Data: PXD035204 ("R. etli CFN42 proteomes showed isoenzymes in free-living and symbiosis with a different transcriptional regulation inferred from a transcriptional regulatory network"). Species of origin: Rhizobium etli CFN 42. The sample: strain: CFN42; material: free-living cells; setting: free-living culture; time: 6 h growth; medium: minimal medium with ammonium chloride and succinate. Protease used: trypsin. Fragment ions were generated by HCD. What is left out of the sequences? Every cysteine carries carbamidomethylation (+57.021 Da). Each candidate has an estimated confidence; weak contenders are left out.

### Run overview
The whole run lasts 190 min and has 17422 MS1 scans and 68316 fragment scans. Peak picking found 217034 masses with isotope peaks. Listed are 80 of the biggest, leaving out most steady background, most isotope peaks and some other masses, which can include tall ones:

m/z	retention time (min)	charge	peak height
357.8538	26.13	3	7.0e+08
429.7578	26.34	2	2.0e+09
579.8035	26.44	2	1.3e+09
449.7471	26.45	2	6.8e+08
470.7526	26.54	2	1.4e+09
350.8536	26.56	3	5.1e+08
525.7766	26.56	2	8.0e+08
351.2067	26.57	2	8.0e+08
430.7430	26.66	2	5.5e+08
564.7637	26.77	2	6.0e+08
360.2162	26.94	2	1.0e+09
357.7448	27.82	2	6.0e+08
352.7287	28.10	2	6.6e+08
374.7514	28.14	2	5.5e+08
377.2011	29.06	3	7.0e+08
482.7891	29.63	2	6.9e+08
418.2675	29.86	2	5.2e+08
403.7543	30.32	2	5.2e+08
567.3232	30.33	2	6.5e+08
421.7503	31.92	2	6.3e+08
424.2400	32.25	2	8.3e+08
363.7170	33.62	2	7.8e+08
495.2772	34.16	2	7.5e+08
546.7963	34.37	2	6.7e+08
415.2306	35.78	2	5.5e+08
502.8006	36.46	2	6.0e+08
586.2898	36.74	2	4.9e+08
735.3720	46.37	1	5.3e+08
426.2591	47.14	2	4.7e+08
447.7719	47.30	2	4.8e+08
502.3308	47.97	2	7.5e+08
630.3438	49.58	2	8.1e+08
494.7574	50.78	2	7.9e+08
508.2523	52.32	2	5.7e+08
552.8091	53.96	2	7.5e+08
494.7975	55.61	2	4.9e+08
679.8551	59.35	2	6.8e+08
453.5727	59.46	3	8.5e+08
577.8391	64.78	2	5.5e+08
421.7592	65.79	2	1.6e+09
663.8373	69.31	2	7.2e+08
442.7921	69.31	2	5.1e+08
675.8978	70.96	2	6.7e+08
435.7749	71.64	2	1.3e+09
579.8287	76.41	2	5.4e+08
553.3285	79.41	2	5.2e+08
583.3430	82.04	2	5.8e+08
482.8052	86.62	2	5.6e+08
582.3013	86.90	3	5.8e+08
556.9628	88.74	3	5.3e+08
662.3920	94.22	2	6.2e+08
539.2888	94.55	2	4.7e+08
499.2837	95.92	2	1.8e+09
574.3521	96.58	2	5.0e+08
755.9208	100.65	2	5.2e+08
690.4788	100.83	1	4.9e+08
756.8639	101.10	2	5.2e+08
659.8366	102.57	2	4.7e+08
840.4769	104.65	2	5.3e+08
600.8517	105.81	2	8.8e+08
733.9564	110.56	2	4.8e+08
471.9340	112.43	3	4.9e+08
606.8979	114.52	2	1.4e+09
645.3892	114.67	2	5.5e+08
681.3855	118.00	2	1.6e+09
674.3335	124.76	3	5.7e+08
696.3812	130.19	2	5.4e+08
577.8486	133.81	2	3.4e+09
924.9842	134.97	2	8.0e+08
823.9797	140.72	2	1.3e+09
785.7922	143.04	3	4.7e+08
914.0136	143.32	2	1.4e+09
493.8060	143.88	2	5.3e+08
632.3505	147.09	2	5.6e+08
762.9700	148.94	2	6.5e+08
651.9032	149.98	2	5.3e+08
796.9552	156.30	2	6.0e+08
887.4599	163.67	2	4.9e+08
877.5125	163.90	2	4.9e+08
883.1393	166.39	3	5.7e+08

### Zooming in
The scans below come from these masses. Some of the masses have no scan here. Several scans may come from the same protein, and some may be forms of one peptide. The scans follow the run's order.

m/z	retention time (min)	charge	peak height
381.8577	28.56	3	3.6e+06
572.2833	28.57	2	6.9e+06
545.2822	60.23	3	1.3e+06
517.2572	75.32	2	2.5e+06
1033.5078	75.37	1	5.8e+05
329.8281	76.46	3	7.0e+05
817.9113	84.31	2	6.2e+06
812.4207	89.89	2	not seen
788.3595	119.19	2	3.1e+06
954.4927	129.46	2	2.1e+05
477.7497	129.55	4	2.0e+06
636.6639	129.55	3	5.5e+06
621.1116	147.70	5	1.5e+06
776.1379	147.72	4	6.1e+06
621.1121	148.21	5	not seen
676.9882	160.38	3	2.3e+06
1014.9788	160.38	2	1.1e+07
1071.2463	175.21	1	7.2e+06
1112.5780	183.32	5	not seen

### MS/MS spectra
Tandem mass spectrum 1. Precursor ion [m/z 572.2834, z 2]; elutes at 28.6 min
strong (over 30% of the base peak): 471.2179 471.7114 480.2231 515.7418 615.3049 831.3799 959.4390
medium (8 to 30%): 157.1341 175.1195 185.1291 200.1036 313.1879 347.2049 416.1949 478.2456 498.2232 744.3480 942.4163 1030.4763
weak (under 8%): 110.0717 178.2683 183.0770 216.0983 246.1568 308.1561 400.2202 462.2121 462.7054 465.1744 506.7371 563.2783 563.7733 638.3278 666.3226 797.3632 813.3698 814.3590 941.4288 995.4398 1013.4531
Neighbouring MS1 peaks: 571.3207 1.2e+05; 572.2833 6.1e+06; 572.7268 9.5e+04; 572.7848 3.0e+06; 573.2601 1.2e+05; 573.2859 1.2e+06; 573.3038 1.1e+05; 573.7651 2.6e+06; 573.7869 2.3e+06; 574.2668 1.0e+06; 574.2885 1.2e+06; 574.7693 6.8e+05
Sequences that fit:
  IAQSEHMTAR, probability 0.99
From: NAD kinase (nadK, Q2K9N6)
Ions assigned:
  110.0717 imm H
  157.1341 a2
  175.1195 y1
  185.1291 b2
  200.1036 int. AQ
  216.0983 int. QS
  246.1568 y2
  308.1561 y5++
  313.1879 b3
  347.2049 y3
  400.2202 b4
  416.1949 y7++
  471.2179 y8-H2O++
  471.7114 y8-NH3++
  478.2456 y4
  480.2231 y8++
  506.7371 y9-H2O++
  515.7418 y9++
  563.2783 precursor-H2O++
  563.7733 precursor-NH3++
  615.3049 y5
  638.3278 a6
  666.3226 b6
  744.3480 y6
  797.3632 b7
  813.3698 y7-H2O
  814.3590 y7-NH3
  831.3799 y7
  941.4288 y8-H2O
  942.4163 y8-NH3
  959.4390 y8
  1013.4531 y9-NH3
  1030.4763 y9

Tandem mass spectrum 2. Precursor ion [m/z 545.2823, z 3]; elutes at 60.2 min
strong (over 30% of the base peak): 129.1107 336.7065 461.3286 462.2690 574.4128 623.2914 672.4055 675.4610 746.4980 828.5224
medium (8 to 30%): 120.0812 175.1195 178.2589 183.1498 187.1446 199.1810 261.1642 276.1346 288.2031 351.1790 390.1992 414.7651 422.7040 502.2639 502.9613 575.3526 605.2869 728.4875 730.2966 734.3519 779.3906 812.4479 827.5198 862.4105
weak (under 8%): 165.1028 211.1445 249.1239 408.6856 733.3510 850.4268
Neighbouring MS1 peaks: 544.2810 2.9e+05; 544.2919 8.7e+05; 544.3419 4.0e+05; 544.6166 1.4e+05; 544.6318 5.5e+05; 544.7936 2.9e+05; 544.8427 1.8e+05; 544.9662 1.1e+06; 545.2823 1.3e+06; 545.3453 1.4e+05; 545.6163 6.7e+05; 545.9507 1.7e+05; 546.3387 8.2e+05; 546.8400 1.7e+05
Sequences that fit:
  FQGQTNTGQPISLSR, probability 0.90
From: Outer membrane lipoprotein omp19 (omp4, Q2K3E7)
Ions assigned:
  120.0812 imm F
  175.1195 y1
  276.1346 b2
  336.7065 y6++
  462.2690 y4
  575.3526 y5
  672.4055 y6

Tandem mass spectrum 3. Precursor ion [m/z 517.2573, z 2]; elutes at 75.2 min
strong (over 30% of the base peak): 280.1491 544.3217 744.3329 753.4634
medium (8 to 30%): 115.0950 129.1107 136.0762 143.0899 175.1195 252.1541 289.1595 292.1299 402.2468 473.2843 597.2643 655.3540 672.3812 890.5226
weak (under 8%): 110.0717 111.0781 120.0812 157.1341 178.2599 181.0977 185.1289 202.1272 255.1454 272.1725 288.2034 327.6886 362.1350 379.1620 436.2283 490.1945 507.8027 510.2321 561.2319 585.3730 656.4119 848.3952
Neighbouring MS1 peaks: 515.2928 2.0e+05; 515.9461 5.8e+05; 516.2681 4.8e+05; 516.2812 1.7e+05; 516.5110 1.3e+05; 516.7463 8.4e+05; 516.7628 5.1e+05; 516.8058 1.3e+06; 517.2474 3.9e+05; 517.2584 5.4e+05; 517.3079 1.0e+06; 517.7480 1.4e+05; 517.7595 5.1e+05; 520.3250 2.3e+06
Sequences that fit:
  [Gln->pyro-Glu]-QSYQAANLR, probability 0.99
From: NAD kinase (nadK, Q2K9N6)
Ions assigned:
  136.0762 imm Y
  175.1195 y1
  288.2034 y2
  362.1350 b3
  379.1620 int. SYQ
  402.2468 y3
  473.2843 y4
  490.1945 b4
  544.3217 y5
  561.2319 b5
  655.3540 y6-NH3
  672.3812 y6

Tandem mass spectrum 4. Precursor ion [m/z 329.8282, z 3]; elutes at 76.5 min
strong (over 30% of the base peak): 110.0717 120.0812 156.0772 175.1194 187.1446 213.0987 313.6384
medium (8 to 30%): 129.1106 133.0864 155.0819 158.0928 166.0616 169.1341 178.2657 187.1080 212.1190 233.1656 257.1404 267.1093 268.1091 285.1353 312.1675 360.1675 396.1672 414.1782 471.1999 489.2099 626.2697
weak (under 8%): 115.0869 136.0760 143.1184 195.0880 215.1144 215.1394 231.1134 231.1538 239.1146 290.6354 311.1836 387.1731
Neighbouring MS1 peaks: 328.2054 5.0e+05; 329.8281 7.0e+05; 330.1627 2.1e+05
Sequences that fit:
  TLFHEFGH, probability 0.99
From: Peptidyl-dipeptidase Dcp protein (dcp, Q2K3C4)
Ions assigned:
  110.0717 imm H
  120.0812 imm F
  156.0772 y1
  187.1446 a2
  195.0880 y2-H2O
  213.0987 y2
  215.1394 b2
  239.1146 int. HE-CO
  257.1404 int. FH-CO
  267.1093 int. HE
  285.1353 int. FH
  313.6384 y5++
  360.1675 y3
  387.1731 y6++
  396.1672 int. FHE-H2O
  414.1782 int. FHE
  471.1999 y4-H2O
  489.2099 y4
  626.2697 y5

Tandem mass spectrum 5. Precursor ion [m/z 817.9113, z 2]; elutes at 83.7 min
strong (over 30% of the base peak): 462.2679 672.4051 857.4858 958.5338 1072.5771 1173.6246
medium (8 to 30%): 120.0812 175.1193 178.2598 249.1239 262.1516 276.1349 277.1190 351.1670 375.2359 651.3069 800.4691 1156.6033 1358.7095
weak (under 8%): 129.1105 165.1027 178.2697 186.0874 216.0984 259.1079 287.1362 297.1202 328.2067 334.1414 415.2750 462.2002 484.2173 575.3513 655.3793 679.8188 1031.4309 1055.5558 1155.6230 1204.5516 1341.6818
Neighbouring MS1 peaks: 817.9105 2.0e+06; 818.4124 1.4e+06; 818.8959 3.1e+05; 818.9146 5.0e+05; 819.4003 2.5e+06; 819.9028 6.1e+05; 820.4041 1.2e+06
Against scan 2, the neutral mass is about 0.98 Da heavier. Recurring here: scan 2's y1, y4, y5 and y6. Shifted by that mass: scan 2's b2 to 277.1190.
Sequences that fit:
  FQ[Deamidated]GQTNTGQPISLSR, probability 0.98
From: Outer membrane lipoprotein omp19 (omp4, Q2K3E7)
Ions assigned:
  120.0812 imm F
  175.1193 y1
  186.0874 int. GQ
  216.0984 int. TN
  249.1239 a2
  259.1079 b2-H2O
  262.1516 y2
  277.1190 b2
  287.1362 int. GQT
  334.1414 b3
  375.2359 y3
  462.2002 b4
  462.2679 y4
  575.3513 y5
  655.3793 y6-NH3
  672.4051 y6
  800.4691 y7
  857.4858 y8
  958.5338 y9
  1055.5558 y10-NH3
  1072.5771 y10
  1155.6230 y11-H2O
  1156.6033 y11-NH3
  1173.6246 y11
  1341.6818 y13-NH3
  1358.7095 y13

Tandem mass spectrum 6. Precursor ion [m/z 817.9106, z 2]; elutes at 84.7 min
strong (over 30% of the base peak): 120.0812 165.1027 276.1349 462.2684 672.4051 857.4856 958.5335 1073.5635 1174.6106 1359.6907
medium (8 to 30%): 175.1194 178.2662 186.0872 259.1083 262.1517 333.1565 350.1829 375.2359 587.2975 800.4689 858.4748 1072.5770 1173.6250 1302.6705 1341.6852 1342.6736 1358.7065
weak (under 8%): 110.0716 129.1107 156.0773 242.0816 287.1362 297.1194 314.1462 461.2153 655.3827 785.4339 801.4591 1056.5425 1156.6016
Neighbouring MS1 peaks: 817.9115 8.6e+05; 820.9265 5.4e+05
Same precursor as scan 5. A modification may sit on another residue here, which would move the fragments between the two sites. Recurring here: scan 5's y1, y2, y3, y4, y6, y7, y8 and y9.
Sequences that fit:
  FQGQTN[Deamidated]TGQPISLSR, probability 0.95
From: Outer membrane lipoprotein omp19 (omp4, Q2K3E7)
Ions assigned:
  120.0812 imm F
  175.1194 y1
  186.0872 int. QG
  259.1083 b2-NH3
  262.1517 y2
  276.1349 b2
  287.1362 int. GQT
  314.1462 int. QGQ
  333.1565 b3
  375.2359 y3
  461.2153 b4
  462.2684 y4
  655.3827 y6-NH3
  672.4051 y6
  800.4689 y7
  857.4856 y8
  958.5335 y9
  1056.5425 y10-NH3
  1073.5635 y10
  1156.6016 y11-H2O
  1174.6106 y11
  1302.6705 y12
  1341.6852 y13-H2O
  1342.6736 y13-NH3
  1359.6907 y13

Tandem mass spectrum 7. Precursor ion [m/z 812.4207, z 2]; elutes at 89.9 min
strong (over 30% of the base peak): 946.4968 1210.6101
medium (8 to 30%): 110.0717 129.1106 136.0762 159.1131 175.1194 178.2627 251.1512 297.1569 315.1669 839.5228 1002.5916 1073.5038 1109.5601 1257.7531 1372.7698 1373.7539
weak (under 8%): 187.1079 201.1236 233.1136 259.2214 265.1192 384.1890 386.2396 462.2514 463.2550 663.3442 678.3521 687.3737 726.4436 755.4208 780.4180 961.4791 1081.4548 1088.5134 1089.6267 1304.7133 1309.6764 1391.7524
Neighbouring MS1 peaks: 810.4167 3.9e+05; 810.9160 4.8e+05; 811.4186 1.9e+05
Sequences that fit:
  LSNVTYPSVSGTGVSR, probability 0.90
From: Peptidyl-dipeptidase Dcp protein (dcp, Q2K3C4)
Ions assigned:
  136.0762 imm Y
  159.1131 int. SV-CO
  175.1194 y1
  187.1079 int. SV
  201.1236 b2
  265.1192 int. TY
  297.1569 b3-H2O
  315.1669 b3
  663.3442 y7
  678.3521 b6
  946.4968 y10
  1109.5601 y11
  1210.6101 y12
  1309.6764 y13

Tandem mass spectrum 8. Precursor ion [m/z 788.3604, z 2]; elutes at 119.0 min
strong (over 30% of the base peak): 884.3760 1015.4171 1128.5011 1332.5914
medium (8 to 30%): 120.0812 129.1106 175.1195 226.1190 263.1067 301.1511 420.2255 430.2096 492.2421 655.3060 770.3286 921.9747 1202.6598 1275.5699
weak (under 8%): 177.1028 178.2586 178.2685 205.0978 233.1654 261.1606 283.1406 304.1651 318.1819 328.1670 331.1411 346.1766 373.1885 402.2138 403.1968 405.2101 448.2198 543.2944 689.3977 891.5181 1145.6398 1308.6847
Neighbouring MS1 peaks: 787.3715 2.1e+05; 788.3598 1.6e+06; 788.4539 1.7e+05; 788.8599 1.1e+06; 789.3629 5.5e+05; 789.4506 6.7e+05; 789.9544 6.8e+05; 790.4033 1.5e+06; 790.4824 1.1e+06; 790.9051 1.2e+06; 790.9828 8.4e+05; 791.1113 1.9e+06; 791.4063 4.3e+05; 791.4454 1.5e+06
Sequences that fit:
  GSVGFLMNDYSTER, probability 0.99
From: NAD kinase (nadK, Q2K9N6)
Ions assigned:
  120.0812 imm F
  175.1195 y1
  177.1028 int. GF-CO
  205.0978 int. GF
  226.1190 b3-H2O
  233.1654 int. FL-CO
  261.1606 int. FL
  283.1406 b4-H2O
  301.1511 b4
  304.1651 y2
  318.1819 int. GFL
  405.2101 y3
  420.2255 a5
  430.2096 b5-H2O
  448.2198 b5
  492.2421 y4
  543.2944 b6-H2O
  655.3060 y5
  770.3286 y6
  884.3760 y7
  1015.4171 y8
  1128.5011 y9
  1275.5699 y10
  1332.5914 y11

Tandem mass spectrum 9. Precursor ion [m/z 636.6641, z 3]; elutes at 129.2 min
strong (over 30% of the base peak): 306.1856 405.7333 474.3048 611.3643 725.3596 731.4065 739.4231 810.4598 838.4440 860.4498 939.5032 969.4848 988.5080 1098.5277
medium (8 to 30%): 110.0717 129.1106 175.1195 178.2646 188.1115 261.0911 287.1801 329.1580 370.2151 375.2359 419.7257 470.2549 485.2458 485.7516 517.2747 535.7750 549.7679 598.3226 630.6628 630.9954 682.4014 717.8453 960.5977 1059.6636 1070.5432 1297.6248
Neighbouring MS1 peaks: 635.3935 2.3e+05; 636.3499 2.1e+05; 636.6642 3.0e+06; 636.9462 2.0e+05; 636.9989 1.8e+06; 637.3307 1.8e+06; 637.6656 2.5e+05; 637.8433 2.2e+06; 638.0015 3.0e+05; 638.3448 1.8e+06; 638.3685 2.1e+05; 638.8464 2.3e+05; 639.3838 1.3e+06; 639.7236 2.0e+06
Sequences that fit:
  DGRPVAELMEAGAHVISR, probability 0.99
From: Urease subunit gamma (ureA, Q2K512)
Ions assigned:
  110.0717 imm H
  175.1195 y1
  261.0911 int. ME
  306.1856 y5++
  329.1580 b3
  370.2151 y7++
  375.2359 y3
  405.7333 y8++
  419.7257 b8++
  470.2549 y9++
  474.3048 y4
  485.2458 b9++
  535.7750 y10++
  549.7679 b10++
  598.3226 y17+++
  611.3643 y5
  630.6628 precursor-H2O+++
  630.9954 precursor-NH3+++
  682.4014 y6
  717.8453 b14++
  725.3596 b7
  739.4231 y7
  810.4598 y8
  838.4440 b8
  939.5032 y9
  969.4848 b9
  1070.5432 y10
  1098.5277 b10
  1297.6248 b13

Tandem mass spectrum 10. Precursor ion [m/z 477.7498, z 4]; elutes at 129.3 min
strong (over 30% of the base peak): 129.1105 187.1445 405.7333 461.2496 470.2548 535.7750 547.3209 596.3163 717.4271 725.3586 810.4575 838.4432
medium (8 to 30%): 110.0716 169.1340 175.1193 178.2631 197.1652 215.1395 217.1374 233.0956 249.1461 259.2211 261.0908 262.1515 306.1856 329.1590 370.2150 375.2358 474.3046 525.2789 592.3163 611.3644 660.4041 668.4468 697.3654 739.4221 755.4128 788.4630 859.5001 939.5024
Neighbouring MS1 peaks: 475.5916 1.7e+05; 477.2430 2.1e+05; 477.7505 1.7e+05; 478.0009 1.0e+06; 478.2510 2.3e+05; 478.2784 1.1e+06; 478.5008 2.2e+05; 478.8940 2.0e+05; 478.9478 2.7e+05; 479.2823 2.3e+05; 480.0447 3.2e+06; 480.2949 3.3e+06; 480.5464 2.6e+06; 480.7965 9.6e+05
The same neutral mass as scan 9, in a different charge state and at about the same time. The peaks in common include that scan's y5++, y7, y7++, y8, y8++, y9, y9++ and y10++.
Sequences that fit:
  DGRPVAELMEAGAHVISR, probability 0.99
From: Urease subunit gamma (ureA, Q2K512)
Ions assigned:
  110.0716 imm H
  175.1193 y1
  233.0956 int. ME-CO
  261.0908 int. ME
  262.1515 y2
  306.1856 y5++
  329.1590 b3
  370.2150 y7++
  375.2358 y3
  405.7333 y8++
  461.2496 y9-H2O++
  470.2548 y9++
  474.3046 y4
  525.2789 b5
  535.7750 y10++
  592.3163 y11++
  596.3163 b6
  611.3644 y5
  697.3654 a7
  725.3586 b7
  739.4221 y7
  810.4575 y8
  838.4432 b8
  939.5024 y9

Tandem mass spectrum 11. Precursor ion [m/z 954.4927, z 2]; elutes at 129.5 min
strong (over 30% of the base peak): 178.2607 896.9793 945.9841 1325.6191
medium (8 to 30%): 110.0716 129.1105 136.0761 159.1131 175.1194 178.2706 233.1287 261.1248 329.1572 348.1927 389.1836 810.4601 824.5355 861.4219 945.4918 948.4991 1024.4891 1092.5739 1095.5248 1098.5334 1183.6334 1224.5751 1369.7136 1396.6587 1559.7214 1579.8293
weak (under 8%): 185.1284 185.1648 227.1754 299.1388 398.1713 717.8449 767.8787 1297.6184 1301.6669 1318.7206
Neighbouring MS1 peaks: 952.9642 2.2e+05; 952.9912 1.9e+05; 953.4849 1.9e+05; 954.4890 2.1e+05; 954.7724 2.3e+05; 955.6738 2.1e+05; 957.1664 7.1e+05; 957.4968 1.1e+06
Same neutral mass as scan 9, at another charge and at about the same time. Shared peaks include that scan's b3, b10, b13, b14++, y1 and y8.
Sequences that fit:
  DGRPVAELMEAGAHVISR, probability 0.90
From: Urease subunit gamma (ureA, Q2K512)
Ions assigned:
  110.0716 imm H
  175.1194 y1
  329.1572 b3
  717.8449 b14++
  810.4601 y8
  896.9793 y17++
  945.4918 precursor-H2O++
  945.9841 precursor-NH3++
  1098.5334 b10
  1183.6334 y11
  1297.6184 b13
  1579.8293 y15

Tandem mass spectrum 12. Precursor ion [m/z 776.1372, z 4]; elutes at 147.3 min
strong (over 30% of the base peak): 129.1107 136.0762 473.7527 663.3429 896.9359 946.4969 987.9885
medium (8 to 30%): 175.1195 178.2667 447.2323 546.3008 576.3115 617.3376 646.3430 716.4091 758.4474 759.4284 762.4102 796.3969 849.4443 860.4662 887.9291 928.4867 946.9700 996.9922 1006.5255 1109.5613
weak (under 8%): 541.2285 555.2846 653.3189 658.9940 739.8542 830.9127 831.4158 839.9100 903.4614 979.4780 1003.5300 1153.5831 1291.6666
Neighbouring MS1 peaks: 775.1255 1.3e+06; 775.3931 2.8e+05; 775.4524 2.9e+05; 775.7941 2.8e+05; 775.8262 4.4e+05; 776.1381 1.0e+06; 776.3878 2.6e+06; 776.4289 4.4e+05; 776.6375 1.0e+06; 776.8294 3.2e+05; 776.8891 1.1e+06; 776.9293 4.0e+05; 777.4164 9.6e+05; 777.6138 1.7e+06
Against scan 7, the neutral mass is about 1477.69 Da heavier. Shared peaks include that scan's y1, y7, y10 and y11.
Sequences that fit:
  TLFHEFGHALHGMLSNVTYPSVSGTGVSR, probability 0.90
From: Peptidyl-dipeptidase Dcp protein (dcp, Q2K3C4)
Ions assigned:
  136.0762 imm Y
  175.1195 y1
  473.7527 y10++
  555.2846 y11++
  576.3115 y6
  646.3430 y13-H2O++
  663.3429 y7
  739.8542 b13++
  762.4102 y8
  796.3969 b14++
  830.9127 b15-H2O++
  831.4158 b15-H2O++ 13C
  839.9100 b15++
  849.4443 y9
  887.9291 b16-H2O++
  896.9359 b16++
  928.4867 y10-H2O
  946.4969 y10
  987.9885 b18-H2O++
  996.9922 b18++
  1109.5613 y11
  1153.5831 b10
  1291.6666 y13-H2O

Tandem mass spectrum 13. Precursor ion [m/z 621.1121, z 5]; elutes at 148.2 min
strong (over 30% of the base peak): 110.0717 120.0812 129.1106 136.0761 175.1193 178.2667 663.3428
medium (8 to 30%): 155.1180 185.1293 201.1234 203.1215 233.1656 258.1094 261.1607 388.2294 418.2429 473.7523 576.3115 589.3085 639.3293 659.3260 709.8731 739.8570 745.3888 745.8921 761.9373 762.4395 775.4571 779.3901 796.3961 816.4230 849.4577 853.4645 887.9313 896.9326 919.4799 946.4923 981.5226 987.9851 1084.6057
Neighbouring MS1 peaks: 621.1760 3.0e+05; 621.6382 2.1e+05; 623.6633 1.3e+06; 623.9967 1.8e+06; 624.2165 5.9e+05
Same neutral mass as scan 12, at another charge. The peaks in common include scan 12's b13++, b14++, b16++, y1, y6, y7, y10 and y10++.
Sequences that fit:
  TLFHEFGHALHGMLSNVTYPSVSGTGVSR, probability 0.90
From: Peptidyl-dipeptidase Dcp protein (dcp, Q2K3C4)
Ions assigned:
  110.0717 imm H
  120.0812 imm F
  136.0761 imm Y
  175.1193 y1
  185.1293 int. AL
  201.1234 int. LS
  233.1656 int. LF-CO
  261.1607 int. LF
  418.2429 y4
  473.7523 y10++
  576.3115 y6
  663.3428 y7
  739.8570 b13++
  745.3888 y8-NH3
  796.3961 b14++
  887.9313 b16-H2O++
  896.9326 b16++
  946.4923 y10
  987.9851 b18-H2O++

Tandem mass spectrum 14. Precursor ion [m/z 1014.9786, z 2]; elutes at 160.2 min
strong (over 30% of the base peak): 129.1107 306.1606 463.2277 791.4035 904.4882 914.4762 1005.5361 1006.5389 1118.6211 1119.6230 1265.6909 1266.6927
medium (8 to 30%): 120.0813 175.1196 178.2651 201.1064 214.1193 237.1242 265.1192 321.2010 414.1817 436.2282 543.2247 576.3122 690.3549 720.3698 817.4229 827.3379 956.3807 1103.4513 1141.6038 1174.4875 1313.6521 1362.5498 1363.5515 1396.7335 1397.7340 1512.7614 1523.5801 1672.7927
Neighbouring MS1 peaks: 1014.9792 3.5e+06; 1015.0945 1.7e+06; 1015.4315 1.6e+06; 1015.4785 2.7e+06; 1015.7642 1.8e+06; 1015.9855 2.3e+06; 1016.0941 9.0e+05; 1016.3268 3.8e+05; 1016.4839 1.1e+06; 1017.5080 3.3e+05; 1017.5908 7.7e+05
Sequences that fit:
  VNGSCDMFLTLTNLGSGSR, probability 0.99
From: Outer membrane lipoprotein omp19 (omp4, Q2K3E7)
Ions assigned:
  120.0813 imm F
  175.1196 y1
  214.1193 b2
  463.2277 y5
  576.3122 y6
  690.3549 y7
  791.4035 y8
  904.4882 y9
  1005.5361 y10
  1006.5389 y10 13C
  1118.6211 y11
  1265.6909 y12
  1396.7335 y13

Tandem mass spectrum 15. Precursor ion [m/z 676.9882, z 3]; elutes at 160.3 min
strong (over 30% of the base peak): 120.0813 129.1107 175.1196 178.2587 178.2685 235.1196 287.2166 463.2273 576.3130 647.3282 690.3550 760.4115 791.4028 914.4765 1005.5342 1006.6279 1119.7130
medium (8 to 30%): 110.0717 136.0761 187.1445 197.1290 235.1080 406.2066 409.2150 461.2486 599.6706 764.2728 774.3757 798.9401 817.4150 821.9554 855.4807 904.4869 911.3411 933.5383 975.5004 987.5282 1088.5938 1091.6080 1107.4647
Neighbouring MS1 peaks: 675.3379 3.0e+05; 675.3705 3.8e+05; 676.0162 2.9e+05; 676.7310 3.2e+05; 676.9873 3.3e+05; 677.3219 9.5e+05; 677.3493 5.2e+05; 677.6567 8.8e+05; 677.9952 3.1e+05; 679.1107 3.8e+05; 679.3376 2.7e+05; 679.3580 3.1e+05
The same neutral mass as scan 14, in a different charge state and at about the same time. Recurring here: that scan's y1, y5, y6, y7, y8, y9 and y10.
Sequences that fit:
  VNGSCDMFLTLTNLGSGSR, probability 0.99
From: Outer membrane lipoprotein omp19 (omp4, Q2K3E7)
Ions assigned:
  120.0813 imm F
  175.1196 y1
  406.2066 y4
  463.2273 y5
  576.3130 y6
  690.3550 y7
  764.2728 b7
  774.3757 y8-NH3
  791.4028 y8
  904.4869 y9
  911.3411 b8
  987.5282 y10-H2O
  1005.5342 y10
  1107.4647 b10-H2O

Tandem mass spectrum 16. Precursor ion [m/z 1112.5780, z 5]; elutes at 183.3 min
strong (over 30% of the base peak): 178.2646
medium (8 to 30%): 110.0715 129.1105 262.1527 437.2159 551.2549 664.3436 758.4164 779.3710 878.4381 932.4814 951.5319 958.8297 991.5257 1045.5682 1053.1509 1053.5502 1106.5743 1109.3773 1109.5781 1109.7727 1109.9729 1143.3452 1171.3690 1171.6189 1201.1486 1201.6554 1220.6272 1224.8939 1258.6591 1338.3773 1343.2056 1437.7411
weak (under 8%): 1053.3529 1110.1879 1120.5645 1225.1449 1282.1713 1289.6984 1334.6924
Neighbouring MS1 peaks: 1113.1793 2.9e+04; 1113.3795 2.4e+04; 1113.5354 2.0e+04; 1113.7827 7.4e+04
Sequences that fit: not identified

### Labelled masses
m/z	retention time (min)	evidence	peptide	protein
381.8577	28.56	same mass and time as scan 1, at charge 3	IAQSEHMTAR	nadK
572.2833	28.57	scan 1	IAQSEHMTAR	nadK
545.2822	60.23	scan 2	FQGQTNTGQPISLSR	omp4
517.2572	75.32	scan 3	[Gln->pyro-Glu]-QSYQAANLR	nadK
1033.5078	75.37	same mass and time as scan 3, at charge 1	[Gln->pyro-Glu]-QSYQAANLR	nadK
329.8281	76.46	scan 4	TLFHEFGH	dcp
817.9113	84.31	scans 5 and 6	FQ[Deamidated]GQTNTGQPISLSR	omp4
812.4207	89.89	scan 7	LSNVTYPSVSGTGVSR	dcp
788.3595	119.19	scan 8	GSVGFLMNDYSTER	nadK
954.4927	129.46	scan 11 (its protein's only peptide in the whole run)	DGRPVAELMEAGAHVISR	ureA (rests on one peptide)
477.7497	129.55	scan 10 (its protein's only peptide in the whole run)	DGRPVAELMEAGAHVISR	ureA (rests on one peptide)
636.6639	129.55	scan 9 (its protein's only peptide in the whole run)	DGRPVAELMEAGAHVISR	ureA (rests on one peptide)
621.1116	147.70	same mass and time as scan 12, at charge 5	TLFHEFGHALHGMLSNVTYPSVSGTGVSR	dcp
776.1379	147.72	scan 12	TLFHEFGHALHGMLSNVTYPSVSGTGVSR	dcp
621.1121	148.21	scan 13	TLFHEFGHALHGMLSNVTYPSVSGTGVSR	dcp
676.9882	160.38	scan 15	VNGSCDMFLTLTNLGSGSR	omp4
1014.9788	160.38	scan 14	VNGSCDMFLTLTNLGSGSR	omp4
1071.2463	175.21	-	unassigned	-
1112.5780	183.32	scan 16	unassigned	-

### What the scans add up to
- Scans 1, 3 and 8: 3 peptides of NAD kinase (nadK, Q2K9N6). These scans cover residues 69-82, 123-131 and 228-237 of its 257 residues.
- Scans 2, 5, 6, 14 and 15: 2 peptides of Outer membrane lipoprotein omp19 (omp4, Q2K3E7). These scans cover residues 95-113 and 157-171 of its 171 residues.
- Scans 4, 7, 12 and 13: 3 peptides of Peptidyl-dipeptidase Dcp protein (dcp, Q2K3C4). These scans cover residues 475-503 of its 695 residues.